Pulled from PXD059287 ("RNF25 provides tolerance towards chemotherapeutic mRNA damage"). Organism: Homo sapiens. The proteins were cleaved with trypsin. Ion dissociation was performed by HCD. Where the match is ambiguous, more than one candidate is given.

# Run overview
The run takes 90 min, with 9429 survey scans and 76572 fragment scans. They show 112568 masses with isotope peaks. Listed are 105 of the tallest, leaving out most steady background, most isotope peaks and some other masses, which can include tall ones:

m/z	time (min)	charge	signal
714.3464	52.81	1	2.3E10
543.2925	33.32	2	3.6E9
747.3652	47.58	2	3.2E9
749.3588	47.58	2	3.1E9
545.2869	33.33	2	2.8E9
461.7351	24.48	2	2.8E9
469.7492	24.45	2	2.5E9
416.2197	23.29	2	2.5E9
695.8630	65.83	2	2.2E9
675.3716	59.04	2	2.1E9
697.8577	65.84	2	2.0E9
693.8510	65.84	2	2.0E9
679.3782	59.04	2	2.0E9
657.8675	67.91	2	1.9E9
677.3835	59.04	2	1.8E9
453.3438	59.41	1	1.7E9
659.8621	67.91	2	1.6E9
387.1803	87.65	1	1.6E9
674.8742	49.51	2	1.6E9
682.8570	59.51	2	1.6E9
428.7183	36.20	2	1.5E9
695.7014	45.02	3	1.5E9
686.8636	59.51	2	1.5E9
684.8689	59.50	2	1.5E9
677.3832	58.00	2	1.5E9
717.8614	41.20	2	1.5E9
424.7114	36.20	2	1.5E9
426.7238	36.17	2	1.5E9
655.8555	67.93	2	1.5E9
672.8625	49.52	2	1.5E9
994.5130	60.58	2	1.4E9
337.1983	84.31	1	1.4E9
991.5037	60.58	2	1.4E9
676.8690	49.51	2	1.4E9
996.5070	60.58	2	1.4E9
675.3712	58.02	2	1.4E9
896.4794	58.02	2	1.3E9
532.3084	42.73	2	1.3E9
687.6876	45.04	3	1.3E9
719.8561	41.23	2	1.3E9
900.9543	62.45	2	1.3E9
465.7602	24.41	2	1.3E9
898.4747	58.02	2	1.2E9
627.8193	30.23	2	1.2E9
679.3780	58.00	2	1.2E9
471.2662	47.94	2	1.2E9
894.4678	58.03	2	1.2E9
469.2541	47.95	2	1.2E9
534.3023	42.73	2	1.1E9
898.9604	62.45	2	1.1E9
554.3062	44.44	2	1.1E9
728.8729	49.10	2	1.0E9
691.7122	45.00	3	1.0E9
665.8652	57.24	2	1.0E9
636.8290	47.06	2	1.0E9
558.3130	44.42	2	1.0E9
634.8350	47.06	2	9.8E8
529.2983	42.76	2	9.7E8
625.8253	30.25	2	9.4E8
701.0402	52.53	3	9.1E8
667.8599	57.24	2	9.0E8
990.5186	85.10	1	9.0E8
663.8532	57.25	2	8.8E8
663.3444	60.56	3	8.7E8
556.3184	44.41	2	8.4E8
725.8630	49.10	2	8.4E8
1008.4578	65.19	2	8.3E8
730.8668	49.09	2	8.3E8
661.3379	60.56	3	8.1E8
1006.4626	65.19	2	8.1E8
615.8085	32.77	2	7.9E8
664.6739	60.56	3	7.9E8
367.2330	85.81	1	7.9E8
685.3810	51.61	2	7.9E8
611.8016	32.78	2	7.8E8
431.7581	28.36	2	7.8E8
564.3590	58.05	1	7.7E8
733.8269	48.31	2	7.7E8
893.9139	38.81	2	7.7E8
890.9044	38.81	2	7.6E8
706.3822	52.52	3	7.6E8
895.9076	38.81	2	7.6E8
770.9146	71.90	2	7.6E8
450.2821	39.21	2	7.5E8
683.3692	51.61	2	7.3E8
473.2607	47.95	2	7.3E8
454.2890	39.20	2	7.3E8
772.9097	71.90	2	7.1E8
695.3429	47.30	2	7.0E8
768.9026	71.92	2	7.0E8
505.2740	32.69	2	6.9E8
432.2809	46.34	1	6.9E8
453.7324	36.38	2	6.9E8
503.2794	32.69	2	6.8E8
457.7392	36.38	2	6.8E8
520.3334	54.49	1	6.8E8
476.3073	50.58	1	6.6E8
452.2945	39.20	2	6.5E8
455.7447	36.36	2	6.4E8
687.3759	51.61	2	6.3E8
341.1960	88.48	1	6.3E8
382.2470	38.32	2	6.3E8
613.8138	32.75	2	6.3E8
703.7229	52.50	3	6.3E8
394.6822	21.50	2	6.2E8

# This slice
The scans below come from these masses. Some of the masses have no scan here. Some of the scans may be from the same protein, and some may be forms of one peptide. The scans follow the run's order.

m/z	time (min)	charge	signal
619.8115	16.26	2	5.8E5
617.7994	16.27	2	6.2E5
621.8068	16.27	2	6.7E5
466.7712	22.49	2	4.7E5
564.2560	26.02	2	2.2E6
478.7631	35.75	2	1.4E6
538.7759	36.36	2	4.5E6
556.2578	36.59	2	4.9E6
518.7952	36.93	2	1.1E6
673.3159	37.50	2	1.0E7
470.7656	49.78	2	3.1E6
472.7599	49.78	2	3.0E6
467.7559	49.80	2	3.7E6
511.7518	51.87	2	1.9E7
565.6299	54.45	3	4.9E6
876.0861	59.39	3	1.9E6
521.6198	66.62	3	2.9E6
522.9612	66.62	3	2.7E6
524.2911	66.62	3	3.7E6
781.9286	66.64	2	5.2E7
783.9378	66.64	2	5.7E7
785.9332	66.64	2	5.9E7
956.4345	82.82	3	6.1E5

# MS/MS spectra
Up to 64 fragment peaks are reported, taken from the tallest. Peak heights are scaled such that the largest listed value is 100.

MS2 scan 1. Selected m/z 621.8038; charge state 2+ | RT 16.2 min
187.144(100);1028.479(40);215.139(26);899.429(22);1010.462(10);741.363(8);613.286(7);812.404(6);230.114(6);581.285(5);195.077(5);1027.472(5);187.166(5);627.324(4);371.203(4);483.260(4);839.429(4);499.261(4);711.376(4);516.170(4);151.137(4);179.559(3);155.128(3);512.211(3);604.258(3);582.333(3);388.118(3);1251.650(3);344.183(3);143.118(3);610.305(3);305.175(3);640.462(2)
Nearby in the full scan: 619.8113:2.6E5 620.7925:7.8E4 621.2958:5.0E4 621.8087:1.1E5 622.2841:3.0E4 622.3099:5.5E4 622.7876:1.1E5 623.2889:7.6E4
Peak assignments: 155.128 (y1) | 371.203 (y3) | 499.261 (y4) | 627.324 (y5) | 741.363 (y6) | 812.404 (y7) | 899.429 (y8) | 1028.479 (y9) | 215.139 (b2) | 344.183 (b3) | 1010.462 (y9-H2O) | 187.144 (a2) | 230.114 (int QT)
Candidate: TIESANQQTDK(+8) [near certain]

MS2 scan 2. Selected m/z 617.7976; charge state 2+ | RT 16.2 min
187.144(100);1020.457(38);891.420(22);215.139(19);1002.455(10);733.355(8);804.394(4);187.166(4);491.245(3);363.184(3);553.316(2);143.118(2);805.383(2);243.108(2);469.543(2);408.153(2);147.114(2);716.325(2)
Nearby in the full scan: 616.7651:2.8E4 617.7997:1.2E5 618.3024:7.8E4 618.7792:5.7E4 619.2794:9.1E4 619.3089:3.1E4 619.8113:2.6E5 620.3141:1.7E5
Against scan 1, this peptide measures about 8.01 Da lighter. The peaks in common include that scan's b2. Shifted by that mass: scan 1's y1 to 147.114, y3 to 363.184, y4 to 491.245, y6 to 733.355, y7 to 804.394.
Peak assignments: 147.114 (y1) | 363.184 (y3) | 491.245 (y4) | 733.355 (y6) | 804.394 (y7) | 891.420 (y8) | 1020.457 (y9) | 215.139 (b2) | 716.325 (y6-NH3) | 1002.455 (y9-H2O) | 187.144 (a2) | 243.108 (int NQ)
Candidate: TIESANQQTDK [very likely]

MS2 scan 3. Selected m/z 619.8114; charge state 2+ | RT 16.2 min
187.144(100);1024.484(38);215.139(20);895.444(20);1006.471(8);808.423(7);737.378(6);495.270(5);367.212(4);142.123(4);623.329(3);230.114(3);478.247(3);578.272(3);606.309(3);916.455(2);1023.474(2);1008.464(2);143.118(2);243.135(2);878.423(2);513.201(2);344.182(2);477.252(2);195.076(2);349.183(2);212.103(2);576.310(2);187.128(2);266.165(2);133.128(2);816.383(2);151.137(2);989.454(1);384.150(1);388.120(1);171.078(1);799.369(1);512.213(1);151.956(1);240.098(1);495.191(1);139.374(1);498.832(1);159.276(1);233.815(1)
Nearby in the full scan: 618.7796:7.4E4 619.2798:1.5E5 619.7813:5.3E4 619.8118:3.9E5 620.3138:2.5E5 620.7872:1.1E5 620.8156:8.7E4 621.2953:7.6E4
Against scan 2, the neutral mass is about 4.03 Da heavier. Recurring here: that scan's b2. Moved by the same mass: scan 2's y1 to 151.137, y3 to 367.212, y4 to 495.270, y6 to 737.378, y8 to 895.444.
Peak assignments: 151.137 (y1) | 266.165 (y2) | 367.212 (y3) | 495.270 (y4) | 623.329 (y5) | 737.378 (y6) | 895.444 (y8) | 1024.484 (y9) | 215.139 (b2) | 344.182 (b3) | 133.128 (y1-H2O) | 478.247 (y4-NH3) | 606.309 (y5-NH3) | 878.423 (y8-NH3) | 1006.471 (y9-H2O) | 187.144 (a2) | 212.103 (int QT-H2O) | 230.114 (int QT) | 243.135 (int IE)
Candidate: TIESANQQTDK(+4) [near certain]

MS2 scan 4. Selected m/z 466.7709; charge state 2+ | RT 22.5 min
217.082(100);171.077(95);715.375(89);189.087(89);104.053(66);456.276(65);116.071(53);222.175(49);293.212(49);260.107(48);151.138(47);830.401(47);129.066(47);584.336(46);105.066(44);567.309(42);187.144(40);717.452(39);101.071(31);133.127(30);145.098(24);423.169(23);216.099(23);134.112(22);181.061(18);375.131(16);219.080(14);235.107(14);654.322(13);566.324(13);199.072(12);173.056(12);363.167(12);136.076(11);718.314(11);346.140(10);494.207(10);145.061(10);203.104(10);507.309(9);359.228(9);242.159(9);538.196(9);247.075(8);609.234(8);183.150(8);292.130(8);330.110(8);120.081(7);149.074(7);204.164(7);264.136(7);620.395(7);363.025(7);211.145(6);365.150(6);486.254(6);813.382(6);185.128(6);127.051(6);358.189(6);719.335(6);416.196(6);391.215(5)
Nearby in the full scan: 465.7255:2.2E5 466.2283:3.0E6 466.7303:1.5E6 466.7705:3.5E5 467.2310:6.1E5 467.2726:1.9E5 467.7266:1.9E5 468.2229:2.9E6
Peak assignments: 151.138 (y1) | 507.309 (y4) | 620.395 (y5) | 717.452 (y6) | 359.228 (y6^2) | 216.099 (b2) | 133.127 (y1-H2O) | 134.112 (y1-NH3) | 391.215 (y3-NH3) | 199.072 (b2-NH3) | 101.071 (immonium Q)
Candidate: SQPLVQEK(+4) [likely]

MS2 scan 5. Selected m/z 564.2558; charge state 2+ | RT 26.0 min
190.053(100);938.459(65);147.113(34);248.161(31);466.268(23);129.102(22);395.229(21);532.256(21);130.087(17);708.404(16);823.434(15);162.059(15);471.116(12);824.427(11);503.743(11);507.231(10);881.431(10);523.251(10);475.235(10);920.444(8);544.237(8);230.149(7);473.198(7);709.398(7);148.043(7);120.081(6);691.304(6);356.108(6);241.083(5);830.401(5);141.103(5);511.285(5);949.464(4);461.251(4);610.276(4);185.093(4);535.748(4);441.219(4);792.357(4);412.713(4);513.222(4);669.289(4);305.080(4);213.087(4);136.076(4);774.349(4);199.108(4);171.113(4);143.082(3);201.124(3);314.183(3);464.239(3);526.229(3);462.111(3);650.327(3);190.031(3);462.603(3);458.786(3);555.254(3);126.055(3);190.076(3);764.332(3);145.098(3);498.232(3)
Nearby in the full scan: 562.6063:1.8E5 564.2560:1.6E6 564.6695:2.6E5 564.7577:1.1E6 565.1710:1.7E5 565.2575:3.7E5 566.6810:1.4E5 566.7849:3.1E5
Peak assignments: 147.113 (y1) | 248.161 (y2) | 395.229 (y3) | 466.268 (y4) | 708.404 (y5) | 823.434 (y6) | 938.459 (y7) | 190.053 (b1) | 305.080 (b2) | 129.102 (y1-H2O) | 130.087 (y1-NH3) | 230.149 (y2-H2O) | 920.444 (y7-H2O) | 241.083 (b2-CH4SO) | 356.108 (b3-CH4SO) | 669.289 (b5-CH4SO) | 162.059 (a1) | 532.256 (p-CH4SO^2) | 555.254 (p-H2O^2) | 314.183 (int K(gg)A) | 461.251 (int K(gg)AF) | 473.198 (int DDK(gg)) | 544.237 (int DDK(gg)A) | 120.081 (immonium F)
Candidate: (ac)-M(ox)DDK(gg)AFTK [near certain]

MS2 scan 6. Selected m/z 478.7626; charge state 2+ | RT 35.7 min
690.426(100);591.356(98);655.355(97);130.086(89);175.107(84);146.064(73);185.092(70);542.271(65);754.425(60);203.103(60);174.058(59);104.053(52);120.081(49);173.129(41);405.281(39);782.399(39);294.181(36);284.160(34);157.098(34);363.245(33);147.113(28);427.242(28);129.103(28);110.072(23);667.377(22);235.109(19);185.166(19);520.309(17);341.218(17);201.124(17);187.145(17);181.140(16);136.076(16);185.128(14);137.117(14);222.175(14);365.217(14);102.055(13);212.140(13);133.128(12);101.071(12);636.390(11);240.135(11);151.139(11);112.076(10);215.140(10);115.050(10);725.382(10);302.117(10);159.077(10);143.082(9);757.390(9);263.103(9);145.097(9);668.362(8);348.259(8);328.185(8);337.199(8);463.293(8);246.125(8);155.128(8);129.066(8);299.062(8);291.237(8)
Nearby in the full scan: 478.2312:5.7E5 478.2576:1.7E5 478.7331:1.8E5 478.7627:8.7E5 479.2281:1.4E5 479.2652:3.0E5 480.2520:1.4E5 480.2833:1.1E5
Peak assignments: 181.140 (y1) | 427.242 (y3) | 542.271 (y4) | 655.355 (y5) | 328.185 (y5^2) | 754.425 (y6) | 203.103 (b2) | 363.245 (y3-CH4SO) | 591.356 (y5-CH4SO) | 690.426 (y6-CH4SO) | 185.092 (b2-H2O) | 284.160 (b3-H2O) | 175.107 (a2) | 104.053 (immonium M)
Candidate: TTVLDVM(ox)R(+6) [near certain]

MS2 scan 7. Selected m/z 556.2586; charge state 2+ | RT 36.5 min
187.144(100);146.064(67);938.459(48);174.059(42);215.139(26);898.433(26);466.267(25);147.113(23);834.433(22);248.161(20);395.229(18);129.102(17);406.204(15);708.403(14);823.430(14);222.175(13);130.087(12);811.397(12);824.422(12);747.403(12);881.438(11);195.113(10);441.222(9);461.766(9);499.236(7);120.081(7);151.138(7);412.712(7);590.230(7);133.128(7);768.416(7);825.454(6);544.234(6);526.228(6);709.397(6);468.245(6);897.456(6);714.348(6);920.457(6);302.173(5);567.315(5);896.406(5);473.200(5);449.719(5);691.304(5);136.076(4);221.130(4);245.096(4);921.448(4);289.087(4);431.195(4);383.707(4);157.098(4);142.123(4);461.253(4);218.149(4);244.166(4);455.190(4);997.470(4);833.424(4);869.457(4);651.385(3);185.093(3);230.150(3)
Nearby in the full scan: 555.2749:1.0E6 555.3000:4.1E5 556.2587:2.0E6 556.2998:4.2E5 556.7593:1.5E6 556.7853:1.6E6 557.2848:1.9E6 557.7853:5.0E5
Against scan 5, this peptide measures about 15.99 Da lighter. Shared peaks include that scan's y1, y2, y3, y4, y5, y6 and y7. Shifted by that mass: that scan's b1 to 174.059, b2 to 289.087.
Peak assignments: 147.113 (y1) | 248.161 (y2) | 395.229 (y3) | 466.267 (y4) | 708.403 (y5) | 823.430 (y6) | 938.459 (y7) | 174.059 (b1) | 289.087 (b2) | 129.102 (y1-H2O) | 130.087 (y1-NH3) | 230.150 (y2-H2O) | 920.457 (y7-H2O) | 146.064 (a1) | 461.253 (int K(gg)AF) | 473.200 (int DDK(gg)) | 544.234 (int DDK(gg)A) | 120.081 (immonium F)
Candidate: (ac)-MDDK(gg)AFTK [near certain]

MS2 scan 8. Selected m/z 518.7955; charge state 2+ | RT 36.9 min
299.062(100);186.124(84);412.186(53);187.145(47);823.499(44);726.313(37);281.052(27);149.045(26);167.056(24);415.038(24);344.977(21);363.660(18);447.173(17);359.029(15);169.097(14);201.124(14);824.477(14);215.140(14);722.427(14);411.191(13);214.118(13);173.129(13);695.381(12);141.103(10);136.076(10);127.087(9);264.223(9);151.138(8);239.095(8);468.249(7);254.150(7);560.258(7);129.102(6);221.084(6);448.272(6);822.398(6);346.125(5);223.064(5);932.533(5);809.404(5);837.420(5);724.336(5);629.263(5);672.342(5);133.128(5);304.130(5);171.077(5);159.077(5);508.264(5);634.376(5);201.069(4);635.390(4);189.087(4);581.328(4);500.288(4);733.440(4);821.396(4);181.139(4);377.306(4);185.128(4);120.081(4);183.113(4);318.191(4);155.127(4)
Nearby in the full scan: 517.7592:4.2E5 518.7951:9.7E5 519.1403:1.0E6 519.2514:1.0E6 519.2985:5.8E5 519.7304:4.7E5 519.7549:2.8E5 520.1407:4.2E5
Peak assignments: 151.138 (y1) | 264.223 (y2) | 377.306 (y3) | 635.390 (y5) | 722.427 (y6) | 214.118 (b2) | 133.128 (y1-H2O) | 186.124 (a2)
Candidate: NVTSEEILK(+4) [very likely]

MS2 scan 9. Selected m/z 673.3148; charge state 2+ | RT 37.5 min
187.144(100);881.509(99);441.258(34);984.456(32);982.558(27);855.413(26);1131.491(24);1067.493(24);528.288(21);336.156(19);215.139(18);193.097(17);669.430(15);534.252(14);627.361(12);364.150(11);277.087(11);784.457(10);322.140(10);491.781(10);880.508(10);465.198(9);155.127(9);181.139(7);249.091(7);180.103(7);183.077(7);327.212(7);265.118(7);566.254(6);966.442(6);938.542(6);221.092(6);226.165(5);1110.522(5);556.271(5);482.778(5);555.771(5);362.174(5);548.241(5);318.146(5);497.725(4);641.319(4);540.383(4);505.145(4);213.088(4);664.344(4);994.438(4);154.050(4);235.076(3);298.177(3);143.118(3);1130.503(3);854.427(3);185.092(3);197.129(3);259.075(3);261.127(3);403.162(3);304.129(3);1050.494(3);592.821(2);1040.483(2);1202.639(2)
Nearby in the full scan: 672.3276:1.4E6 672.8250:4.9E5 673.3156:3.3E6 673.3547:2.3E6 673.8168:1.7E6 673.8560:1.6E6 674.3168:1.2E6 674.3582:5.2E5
Peak assignments: nothing assigned
Candidate: none found

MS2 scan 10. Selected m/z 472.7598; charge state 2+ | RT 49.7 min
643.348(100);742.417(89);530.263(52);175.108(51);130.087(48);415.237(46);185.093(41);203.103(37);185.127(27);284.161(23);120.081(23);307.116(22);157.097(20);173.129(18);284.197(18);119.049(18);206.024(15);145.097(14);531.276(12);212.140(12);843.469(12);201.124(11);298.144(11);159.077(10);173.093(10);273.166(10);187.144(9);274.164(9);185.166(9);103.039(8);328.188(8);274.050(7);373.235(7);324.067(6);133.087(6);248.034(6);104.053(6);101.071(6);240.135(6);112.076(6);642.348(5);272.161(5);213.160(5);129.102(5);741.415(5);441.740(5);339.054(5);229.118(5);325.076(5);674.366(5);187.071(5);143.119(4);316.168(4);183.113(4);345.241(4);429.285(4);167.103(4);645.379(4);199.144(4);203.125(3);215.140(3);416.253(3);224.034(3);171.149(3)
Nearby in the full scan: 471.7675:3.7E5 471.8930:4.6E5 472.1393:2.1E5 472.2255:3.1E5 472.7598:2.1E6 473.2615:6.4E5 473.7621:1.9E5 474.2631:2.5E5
Against scan 6, the neutral mass is about 12.01 Da lighter. The peaks in common include scan 6's b2. Shifted by that mass: scan 6's y3 to 415.237, y4 to 530.263, y5 to 643.348, y6 to 742.417.
Peak assignments: 185.127 (y1) | 316.168 (y2) | 415.237 (y3) | 530.263 (y4) | 643.348 (y5) | 742.417 (y6) | 843.469 (y7) | 203.103 (b2) | 185.093 (b2-H2O) | 284.161 (b3-H2O) | 175.108 (a2) | 173.129 (int TV-CO) | 183.113 (int TV-H2O) | 185.166 (int VL-CO) | 201.124 (int TV) | 213.160 (int VL) | 229.118 (int LD) | 328.188 (int VLD) | 104.053 (immonium M)
Candidate: TTVLDVMR(+10) [near certain]

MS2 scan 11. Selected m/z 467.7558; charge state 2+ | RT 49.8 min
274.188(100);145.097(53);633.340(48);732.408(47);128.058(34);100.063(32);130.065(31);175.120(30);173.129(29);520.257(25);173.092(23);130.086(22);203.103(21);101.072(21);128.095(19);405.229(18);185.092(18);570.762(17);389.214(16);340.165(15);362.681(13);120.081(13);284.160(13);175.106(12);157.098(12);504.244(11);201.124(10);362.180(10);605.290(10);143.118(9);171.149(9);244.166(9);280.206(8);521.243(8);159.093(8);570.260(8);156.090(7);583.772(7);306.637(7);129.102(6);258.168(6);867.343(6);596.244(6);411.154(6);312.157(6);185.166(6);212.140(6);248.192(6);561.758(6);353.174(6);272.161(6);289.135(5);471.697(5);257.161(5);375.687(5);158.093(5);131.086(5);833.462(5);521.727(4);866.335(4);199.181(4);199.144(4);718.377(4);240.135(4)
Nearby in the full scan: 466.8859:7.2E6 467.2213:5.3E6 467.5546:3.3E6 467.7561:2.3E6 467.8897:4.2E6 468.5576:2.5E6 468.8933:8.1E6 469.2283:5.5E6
Relative to scan 10, the neutral mass is about 10.01 Da lighter. Shared peaks include scan 10's b2. Shifted by that mass: scan 10's y1 to 175.120, y3 to 405.229, y4 to 520.257, y5 to 633.340, y6 to 732.408.
Peak assignments: 175.120 (y1) | 405.229 (y3) | 520.257 (y4) | 633.340 (y5) | 732.408 (y6) | 833.462 (y7) | 203.103 (b2) | 158.093 (y1-NH3) | 289.135 (y2-NH3) | 185.092 (b2-H2O) | 284.160 (b3-H2O) | 175.106 (a2)
Candidate: TTVLDVMR [near certain]

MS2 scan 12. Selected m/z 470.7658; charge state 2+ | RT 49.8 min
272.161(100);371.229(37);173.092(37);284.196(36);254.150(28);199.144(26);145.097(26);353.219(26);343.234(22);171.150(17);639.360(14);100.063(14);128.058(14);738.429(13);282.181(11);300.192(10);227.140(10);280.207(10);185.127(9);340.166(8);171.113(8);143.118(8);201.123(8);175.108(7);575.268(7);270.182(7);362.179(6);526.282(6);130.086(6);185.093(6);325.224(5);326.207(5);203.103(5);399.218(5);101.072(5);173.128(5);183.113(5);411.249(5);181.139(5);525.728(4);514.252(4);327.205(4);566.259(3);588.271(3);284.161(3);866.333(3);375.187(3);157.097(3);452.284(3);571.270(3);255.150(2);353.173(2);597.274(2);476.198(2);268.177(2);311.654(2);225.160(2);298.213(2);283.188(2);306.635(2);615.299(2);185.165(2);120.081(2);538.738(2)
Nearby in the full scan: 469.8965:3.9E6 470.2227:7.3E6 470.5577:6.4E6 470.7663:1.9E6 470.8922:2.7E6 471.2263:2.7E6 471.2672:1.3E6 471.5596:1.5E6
Compared with scan 11, this peptide measures about 6.02 Da heavier. Shared peaks include that scan's b2. Shifted by that mass: scan 11's y1 to 181.139, y3 to 411.249, y5 to 639.360, y6 to 738.429.
Peak assignments: 181.139 (y1) | 411.249 (y3) | 639.360 (y5) | 738.429 (y6) | 203.103 (b2) | 185.093 (b2-H2O) | 284.161 (b3-H2O) | 175.108 (a2)
Candidate: TTVLDVMR(+6) [very likely]

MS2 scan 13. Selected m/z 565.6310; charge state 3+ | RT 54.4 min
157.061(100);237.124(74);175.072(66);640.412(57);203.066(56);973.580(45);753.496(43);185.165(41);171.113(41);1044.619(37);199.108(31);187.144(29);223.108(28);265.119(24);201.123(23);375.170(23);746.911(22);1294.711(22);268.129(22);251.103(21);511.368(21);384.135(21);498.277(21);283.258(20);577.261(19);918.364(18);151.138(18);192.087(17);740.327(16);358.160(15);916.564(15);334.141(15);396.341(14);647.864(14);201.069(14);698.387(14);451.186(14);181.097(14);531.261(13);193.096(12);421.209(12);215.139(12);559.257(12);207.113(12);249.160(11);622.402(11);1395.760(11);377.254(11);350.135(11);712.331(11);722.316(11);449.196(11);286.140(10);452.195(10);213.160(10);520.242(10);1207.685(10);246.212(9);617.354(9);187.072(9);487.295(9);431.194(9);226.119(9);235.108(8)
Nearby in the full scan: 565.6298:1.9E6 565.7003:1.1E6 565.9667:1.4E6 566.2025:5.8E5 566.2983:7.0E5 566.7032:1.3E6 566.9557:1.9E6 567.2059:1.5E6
Peak assignments: nothing assigned
Candidate: not identified

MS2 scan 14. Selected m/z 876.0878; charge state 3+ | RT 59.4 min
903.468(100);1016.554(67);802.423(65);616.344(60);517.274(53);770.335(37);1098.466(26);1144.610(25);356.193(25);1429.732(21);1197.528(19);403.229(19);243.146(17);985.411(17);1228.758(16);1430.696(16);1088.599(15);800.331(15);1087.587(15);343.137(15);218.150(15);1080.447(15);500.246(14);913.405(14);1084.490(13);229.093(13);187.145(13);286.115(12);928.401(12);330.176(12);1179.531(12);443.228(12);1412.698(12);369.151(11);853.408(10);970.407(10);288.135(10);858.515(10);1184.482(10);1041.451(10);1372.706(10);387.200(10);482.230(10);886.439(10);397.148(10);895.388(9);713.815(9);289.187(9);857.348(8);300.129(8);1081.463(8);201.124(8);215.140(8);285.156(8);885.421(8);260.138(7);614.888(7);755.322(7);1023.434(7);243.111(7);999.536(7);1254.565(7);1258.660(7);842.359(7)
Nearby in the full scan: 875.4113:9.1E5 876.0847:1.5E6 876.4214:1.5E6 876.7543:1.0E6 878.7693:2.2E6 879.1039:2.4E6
Peak assignments: 218.150 (y2) | 289.187 (y3) | 403.229 (y4) | 517.274 (y5) | 616.344 (y6) | 802.423 (y7) | 903.468 (y8) | 1016.554 (y9) | 1087.587 (y10) | 1144.610 (y11) | 1258.660 (y12) | 1372.706 (y14) | 1429.732 (y15) | 356.193 (b2) | 443.228 (b3) | 500.246 (b4) | 842.359 (b7) | 970.407 (b9) | 1041.451 (b10) | 1098.466 (b11) | 1197.528 (b12) | 1254.565 (b13) | 770.335 (b17^2) | 201.124 (y2-NH3) | 886.439 (y8-NH3) | 999.536 (y9-NH3) | 1412.698 (y15-NH3) | 482.230 (b4-H2O) | 895.388 (b8-H2O) | 1023.434 (b10-H2O) | 1080.447 (b11-H2O) | 1179.531 (b12-H2O) | 187.145 (int LT-CO) | 215.140 (int LT) | 229.093 (int NN) | 243.111 (int NGA) | 260.138 (int TW-CO) | 285.156 (int GAGV) | 286.115 (int GGGN) | 288.135 (int TW) | 300.129 (int NNA) | 330.176 (int K[+114.0429]S) | 387.200 (int K[+114.0429]SG) | 1088.599 (y10 M+1)
Candidate: [+42.0106]-AK[+114.0429]SGGC[+125.0477]GAGAGVGGGNGALTWVNNAAK [very likely]

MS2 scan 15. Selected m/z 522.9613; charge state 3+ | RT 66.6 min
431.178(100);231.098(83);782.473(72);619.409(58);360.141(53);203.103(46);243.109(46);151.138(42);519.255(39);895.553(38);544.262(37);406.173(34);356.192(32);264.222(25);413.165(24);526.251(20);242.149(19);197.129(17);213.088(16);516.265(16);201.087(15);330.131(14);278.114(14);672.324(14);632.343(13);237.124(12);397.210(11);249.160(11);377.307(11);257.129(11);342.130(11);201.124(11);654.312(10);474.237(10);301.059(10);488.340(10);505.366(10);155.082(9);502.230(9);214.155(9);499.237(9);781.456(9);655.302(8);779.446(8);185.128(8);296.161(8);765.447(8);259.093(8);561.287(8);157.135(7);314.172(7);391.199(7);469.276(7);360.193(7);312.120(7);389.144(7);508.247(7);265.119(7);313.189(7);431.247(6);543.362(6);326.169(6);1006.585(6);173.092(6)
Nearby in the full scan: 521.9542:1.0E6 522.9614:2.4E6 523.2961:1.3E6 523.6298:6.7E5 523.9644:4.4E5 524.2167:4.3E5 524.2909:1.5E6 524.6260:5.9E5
Peak assignments: 151.138 (y1) | 264.222 (y2) | 377.307 (y3) | 505.366 (y4) | 619.409 (y5) | 782.473 (y6) | 895.553 (y7) | 231.098 (b2) | 360.141 (b3) | 431.178 (b4) | 544.262 (b5) | 672.324 (b6) | 488.340 (y4-NH3) | 765.447 (y6-NH3) | 1006.585 (y8-NH3) | 213.088 (b2-H2O) | 342.130 (b3-H2O) | 413.165 (b4-H2O) | 526.251 (b5-H2O) | 654.312 (b6-H2O) | 203.103 (a2) | 516.265 (a5) | 157.135 (int AL-CO) | 173.092 (int EA-CO) | 185.128 (int AL) | 201.087 (int EA) | 214.155 (int LQ-CO) | 242.149 (int LQ) | 243.109 (int NQ) | 259.093 (int EE) | 278.114 (int YN) | 296.161 (int EAL-H2O) | 312.120 (int EEA-H2O) | 313.189 (int ALQ) | 314.172 (int EAL) | 330.131 (int EEA) | 356.192 (int NQI) | 391.199 (int LYN) | 406.173 (int YNQ) | 469.276 (int NQII) | 519.255 (int QLYN)
Candidate: TEEALQLYNQIIK(+4) [near certain]

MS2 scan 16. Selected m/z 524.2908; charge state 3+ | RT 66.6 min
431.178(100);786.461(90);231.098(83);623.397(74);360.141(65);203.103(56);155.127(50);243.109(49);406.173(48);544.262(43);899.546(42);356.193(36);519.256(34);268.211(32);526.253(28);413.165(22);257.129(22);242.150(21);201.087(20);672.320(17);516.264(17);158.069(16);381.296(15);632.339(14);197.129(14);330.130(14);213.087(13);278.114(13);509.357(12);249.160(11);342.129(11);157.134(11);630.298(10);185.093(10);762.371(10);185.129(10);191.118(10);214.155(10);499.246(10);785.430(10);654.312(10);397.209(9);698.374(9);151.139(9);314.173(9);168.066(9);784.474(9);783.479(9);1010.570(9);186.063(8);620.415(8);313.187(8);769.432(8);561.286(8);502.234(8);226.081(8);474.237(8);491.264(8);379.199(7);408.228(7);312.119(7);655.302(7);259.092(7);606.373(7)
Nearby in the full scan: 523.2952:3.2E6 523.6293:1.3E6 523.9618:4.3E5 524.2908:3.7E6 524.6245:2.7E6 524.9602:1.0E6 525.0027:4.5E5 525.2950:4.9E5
Against scan 15, this peptide measures about 3.99 Da heavier. The peaks in common include scan 15's b2, b3, b4, b5 and b6. Moved by the same mass: that scan's y1 to 155.127, y2 to 268.211, y3 to 381.296, y4 to 509.357, y5 to 623.397.
Peak assignments: 155.127 (y1) | 268.211 (y2) | 381.296 (y3) | 509.357 (y4) | 623.397 (y5) | 786.461 (y6) | 899.546 (y7) | 231.098 (b2) | 360.141 (b3) | 431.178 (b4) | 544.262 (b5) | 672.320 (b6) | 769.432 (y6-NH3) | 1010.570 (y8-NH3) | 213.087 (b2-H2O) | 342.129 (b3-H2O) | 413.165 (b4-H2O) | 526.253 (b5-H2O) | 654.312 (b6-H2O) | 203.103 (a2) | 516.264 (a5) | 157.134 (int AL-CO) | 185.129 (int AL) | 201.087 (int EA) | 214.155 (int LQ-CO) | 242.150 (int LQ) | 243.109 (int NQ) | 259.092 (int EE) | 278.114 (int YN) | 312.119 (int EEA-H2O) | 313.187 (int ALQ) | 314.173 (int EAL) | 330.130 (int EEA) | 356.193 (int NQI) | 406.173 (int YNQ) | 519.256 (int QLYN)
Candidate: TEEALQLYNQIIK(+8) [near certain]

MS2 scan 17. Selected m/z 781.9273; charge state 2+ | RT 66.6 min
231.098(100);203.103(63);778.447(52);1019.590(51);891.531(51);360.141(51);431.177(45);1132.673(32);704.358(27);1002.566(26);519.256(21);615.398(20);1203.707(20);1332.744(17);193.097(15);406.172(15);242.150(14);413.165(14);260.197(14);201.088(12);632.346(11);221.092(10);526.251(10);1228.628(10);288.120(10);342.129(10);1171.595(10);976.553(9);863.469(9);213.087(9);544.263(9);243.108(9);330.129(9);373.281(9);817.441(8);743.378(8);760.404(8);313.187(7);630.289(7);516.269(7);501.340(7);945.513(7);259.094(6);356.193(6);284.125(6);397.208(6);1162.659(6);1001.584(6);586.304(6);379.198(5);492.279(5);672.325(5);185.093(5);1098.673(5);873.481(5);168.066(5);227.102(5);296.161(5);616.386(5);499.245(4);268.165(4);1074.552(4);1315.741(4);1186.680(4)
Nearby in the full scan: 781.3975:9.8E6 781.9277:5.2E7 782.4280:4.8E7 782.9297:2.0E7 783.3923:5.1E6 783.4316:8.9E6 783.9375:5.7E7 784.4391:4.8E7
Against scan 15, this peptide measures about 4.02 Da lighter. The peaks in common include scan 15's b2, b3, b4, b5 and b6. Shifted by that mass: that scan's y2 to 260.197, y3 to 373.281, y4 to 501.340, y6 to 778.447, y7 to 891.531.
Peak assignments: 260.197 (y2) | 373.281 (y3) | 501.340 (y4) | 778.447 (y6) | 891.531 (y7) | 1019.590 (y8) | 1132.673 (y9) | 1203.707 (y10) | 1332.744 (y11) | 231.098 (b2) | 360.141 (b3) | 431.177 (b4) | 544.263 (b5) | 672.325 (b6) | 1002.566 (y8-NH3) | 1186.680 (y10-NH3) | 213.087 (b2-H2O) | 342.129 (b3-H2O) | 413.165 (b4-H2O) | 526.251 (b5-H2O) | 203.103 (a2) | 516.269 (a5) | 201.088 (int EA) | 242.150 (int LQ) | 243.108 (int NQ) | 259.094 (int EE) | 313.187 (int ALQ) | 330.129 (int EEA) | 356.193 (int NQI) | 406.172 (int YNQ) | 519.256 (int QLYN)
Candidate: TEEALQLYNQIIK [near certain]

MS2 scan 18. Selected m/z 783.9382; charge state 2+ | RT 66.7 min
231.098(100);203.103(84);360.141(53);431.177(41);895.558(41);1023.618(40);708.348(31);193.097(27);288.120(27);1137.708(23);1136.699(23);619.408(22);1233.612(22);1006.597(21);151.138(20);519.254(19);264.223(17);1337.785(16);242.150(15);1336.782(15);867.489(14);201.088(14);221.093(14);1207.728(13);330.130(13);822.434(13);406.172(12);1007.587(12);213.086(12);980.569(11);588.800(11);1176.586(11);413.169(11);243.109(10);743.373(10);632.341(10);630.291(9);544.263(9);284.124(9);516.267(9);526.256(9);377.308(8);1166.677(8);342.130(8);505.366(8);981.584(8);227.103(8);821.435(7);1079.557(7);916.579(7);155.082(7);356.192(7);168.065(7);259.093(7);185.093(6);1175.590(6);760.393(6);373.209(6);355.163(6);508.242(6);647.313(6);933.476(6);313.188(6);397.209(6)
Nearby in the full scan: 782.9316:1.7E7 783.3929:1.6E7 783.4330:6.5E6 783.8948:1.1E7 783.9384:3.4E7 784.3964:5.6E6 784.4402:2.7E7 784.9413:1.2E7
The same neutral mass as scan 15, in a different charge state and at about the same time. Recurring here: that scan's b4, b5, y1, y2, y3, y4, y5 and y7.
Peak assignments: 151.138 (y1) | 264.223 (y2) | 377.308 (y3) | 505.366 (y4) | 619.408 (y5) | 895.558 (y7) | 1023.618 (y8) | 1136.699 (y9) | 1207.728 (y10) | 1336.782 (y11) | 231.098 (b2) | 360.141 (b3) | 431.177 (b4) | 544.263 (b5) | 1006.597 (y8-NH3) | 213.086 (b2-H2O) | 342.130 (b3-H2O) | 413.169 (b4-H2O) | 526.256 (b5-H2O) | 203.103 (a2) | 516.267 (a5) | 201.088 (int EA) | 242.150 (int LQ) | 243.109 (int NQ) | 259.093 (int EE) | 313.188 (int ALQ) | 330.130 (int EEA) | 356.192 (int NQI) | 406.172 (int YNQ) | 519.254 (int QLYN) | 1137.708 (y9 M+1) | 1337.785 (y11 M+1)
Candidate: TEEALQLYNQIIK(+4) [near certain]

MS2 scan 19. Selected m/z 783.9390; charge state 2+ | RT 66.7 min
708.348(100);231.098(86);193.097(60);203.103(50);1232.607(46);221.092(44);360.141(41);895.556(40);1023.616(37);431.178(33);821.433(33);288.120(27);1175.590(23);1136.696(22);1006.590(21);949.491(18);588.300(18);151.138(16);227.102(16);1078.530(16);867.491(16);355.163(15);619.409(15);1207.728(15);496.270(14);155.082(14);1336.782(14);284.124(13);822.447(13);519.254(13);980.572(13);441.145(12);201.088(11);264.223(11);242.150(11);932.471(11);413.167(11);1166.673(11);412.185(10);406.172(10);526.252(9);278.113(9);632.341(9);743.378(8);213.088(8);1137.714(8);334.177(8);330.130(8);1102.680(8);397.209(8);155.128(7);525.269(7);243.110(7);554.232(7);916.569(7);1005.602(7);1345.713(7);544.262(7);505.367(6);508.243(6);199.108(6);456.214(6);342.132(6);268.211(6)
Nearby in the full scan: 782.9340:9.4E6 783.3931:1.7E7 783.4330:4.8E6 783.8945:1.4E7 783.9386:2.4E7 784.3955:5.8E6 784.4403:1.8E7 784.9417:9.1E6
The same neutral mass as scan 15, in a different charge state and at about the same time. Shared peaks include that scan's b3, b4, b5, y1, y2, y4, y5 and y7.
Peak assignments: 151.138 (y1) | 264.223 (y2) | 505.367 (y4) | 619.409 (y5) | 895.556 (y7) | 1023.616 (y8) | 1136.696 (y9) | 1207.728 (y10) | 1336.782 (y11) | 231.098 (b2) | 360.141 (b3) | 431.178 (b4) | 544.262 (b5) | 1006.590 (y8-NH3) | 213.088 (b2-H2O) | 342.132 (b3-H2O) | 413.167 (b4-H2O) | 526.252 (b5-H2O) | 203.103 (a2) | 330.130 (int EEA) | 406.172 (int YNQ) | 519.254 (int QLYN)
Candidate: TEEALQLYNQIIK(+4) [near certain]

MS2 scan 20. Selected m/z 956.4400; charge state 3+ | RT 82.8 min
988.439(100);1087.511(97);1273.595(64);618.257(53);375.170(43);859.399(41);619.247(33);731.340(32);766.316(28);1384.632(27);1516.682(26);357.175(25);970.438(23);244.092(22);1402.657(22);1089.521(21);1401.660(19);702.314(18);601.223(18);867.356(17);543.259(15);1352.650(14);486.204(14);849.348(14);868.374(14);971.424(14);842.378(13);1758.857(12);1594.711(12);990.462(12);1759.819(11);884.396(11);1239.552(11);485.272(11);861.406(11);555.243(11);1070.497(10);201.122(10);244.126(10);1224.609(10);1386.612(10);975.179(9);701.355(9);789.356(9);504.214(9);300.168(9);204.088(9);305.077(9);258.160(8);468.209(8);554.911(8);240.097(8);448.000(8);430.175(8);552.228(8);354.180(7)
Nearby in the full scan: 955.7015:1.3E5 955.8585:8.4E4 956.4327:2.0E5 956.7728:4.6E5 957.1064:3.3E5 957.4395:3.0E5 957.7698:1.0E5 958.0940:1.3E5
Peak assignments: 375.170 (y2) | 504.214 (y3) | 618.257 (y4) | 731.340 (y5) | 859.399 (y6) | 988.439 (y7) | 1087.511 (y8) | 1273.595 (y9) | 1401.660 (y10) | 1516.682 (y11) | 1224.609 (y18^2) | 305.077 (b2) | 619.247 (b5) | 766.316 (b6) | 867.356 (b7) | 555.243 (b8^2) | 1594.711 (b12) | 486.204 (y3-H2O) | 244.092 (y3-NH3^2) | 842.378 (y6-NH3) | 970.438 (y7-H2O) | 971.424 (y7-NH3) | 1070.497 (y8-NH3) | 1384.632 (y10-NH3) | 601.223 (b5-H2O) | 702.314 (b6-CH4SO) | 849.348 (b7-H2O) | 1402.657 (b11-CH4SO) | 789.356 (b12-NH3^2) | 357.175 (int LDQ) | 430.175 (int DQW) | 485.272 (int K[+114.0429]EL) | 543.259 (int LDQW)
Candidate: [+42.0106]-M[+15.9949]DDKAFTK[+114.0429]ELDQWVEQLNEC[+125.0477]K [very likely]

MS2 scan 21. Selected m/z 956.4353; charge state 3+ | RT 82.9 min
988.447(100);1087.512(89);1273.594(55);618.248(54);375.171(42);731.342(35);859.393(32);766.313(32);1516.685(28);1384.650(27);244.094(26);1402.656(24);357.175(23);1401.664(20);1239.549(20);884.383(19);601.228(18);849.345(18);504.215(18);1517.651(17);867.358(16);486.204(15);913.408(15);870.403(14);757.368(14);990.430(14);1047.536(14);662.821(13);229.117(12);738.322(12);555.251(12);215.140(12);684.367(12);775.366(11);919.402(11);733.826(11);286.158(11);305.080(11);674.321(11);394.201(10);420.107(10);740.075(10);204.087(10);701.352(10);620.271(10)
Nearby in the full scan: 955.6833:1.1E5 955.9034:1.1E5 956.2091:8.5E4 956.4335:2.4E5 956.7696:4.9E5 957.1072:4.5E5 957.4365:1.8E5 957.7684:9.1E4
The same precursor as scan 20 and at about the same time. The peaks in common include that scan's y4, y5, y6, y7, y8, y9, y10 and y11.
Peak assignments: 375.171 (y2) | 504.215 (y3) | 618.248 (y4) | 731.342 (y5) | 859.393 (y6) | 988.447 (y7) | 1087.512 (y8) | 1273.594 (y9) | 1401.664 (y10) | 1516.685 (y11) | 305.080 (b2) | 420.107 (b3) | 766.313 (b6) | 867.358 (b7) | 555.251 (b8^2) | 733.826 (b11^2) | 486.204 (y3-H2O) | 244.094 (y3-NH3^2) | 601.228 (b5-H2O) | 849.345 (b7-H2O) | 1402.656 (b11-CH4SO) | 229.117 (int LD) | 286.158 (int WV) | 357.175 (int LDQ)
Candidate: [+42.0106]-M[+15.9949]DDKAFTK[+114.0429]ELDQWVEQLNEC[+125.0477]K [very likely]

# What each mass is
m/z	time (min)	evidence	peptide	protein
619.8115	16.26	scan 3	TIESANQQTDK(+4)	SRP72
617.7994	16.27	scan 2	TIESANQQTDK	SRP72
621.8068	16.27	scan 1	TIESANQQTDK(+8)	SRP72
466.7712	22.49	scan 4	SQPLVQEK(+4) (uncertain)	WASHC2A (or a close relative), if the peptide is right
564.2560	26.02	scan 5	(ac)-M(ox)DDK(gg)AFTK	PPP2CB
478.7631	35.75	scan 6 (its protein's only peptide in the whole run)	TTVLDVM(ox)R(+6)	TUBG2 (or a close relative) (rests on one peptide)
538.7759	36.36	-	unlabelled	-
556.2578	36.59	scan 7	(ac)-MDDK(gg)AFTK	PPP2CB
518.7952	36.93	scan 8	NVTSEEILK(+4)	POLR1E
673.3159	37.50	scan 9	unlabelled	-
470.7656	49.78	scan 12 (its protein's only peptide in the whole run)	TTVLDVMR(+6)	TUBG2 (or a close relative) (rests on one peptide)
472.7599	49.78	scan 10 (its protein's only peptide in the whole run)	TTVLDVMR(+10)	TUBG2 (or a close relative) (rests on one peptide)
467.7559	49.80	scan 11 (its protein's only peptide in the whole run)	TTVLDVMR	TUBG2 (or a close relative) (rests on one peptide)
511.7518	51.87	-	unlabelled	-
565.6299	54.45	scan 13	unlabelled	-
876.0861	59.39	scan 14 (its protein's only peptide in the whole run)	[+42.0106]-AK[+114.0429]SGGC[+125.0477]GAGAGVGGGNGALTWVNNAAK	TOP2B (rests on one peptide)
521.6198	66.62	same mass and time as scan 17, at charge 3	TEEALQLYNQIIK	SRP72
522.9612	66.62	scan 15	TEEALQLYNQIIK(+4)	SRP72
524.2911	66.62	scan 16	TEEALQLYNQIIK(+8)	SRP72
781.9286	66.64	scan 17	TEEALQLYNQIIK	SRP72
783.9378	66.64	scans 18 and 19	TEEALQLYNQIIK(+4)	SRP72
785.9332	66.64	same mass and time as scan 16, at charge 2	TEEALQLYNQIIK(+8)	SRP72
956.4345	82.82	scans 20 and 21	[+42.0106]-M[+15.9949]DDKAFTK[+114.0429]ELDQWVEQLNEC[+125.0477]K	PPP2CB

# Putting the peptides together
- Scans 1, 2, 3, 15, 16, 17, 18 and 19: 2 peptides of Signal recognition particle subunit SRP72 (SRP72, O76094). These scans cover residues 100-110 and 242-254 of its 671 residues.
- Scans 5, 7, 20 and 21: 2 peptides of Serine/threonine-protein phosphatase 2A catalytic subunit beta isoform (PPP2CB, P62714). These scans cover residues 1-21 of its 309 residues.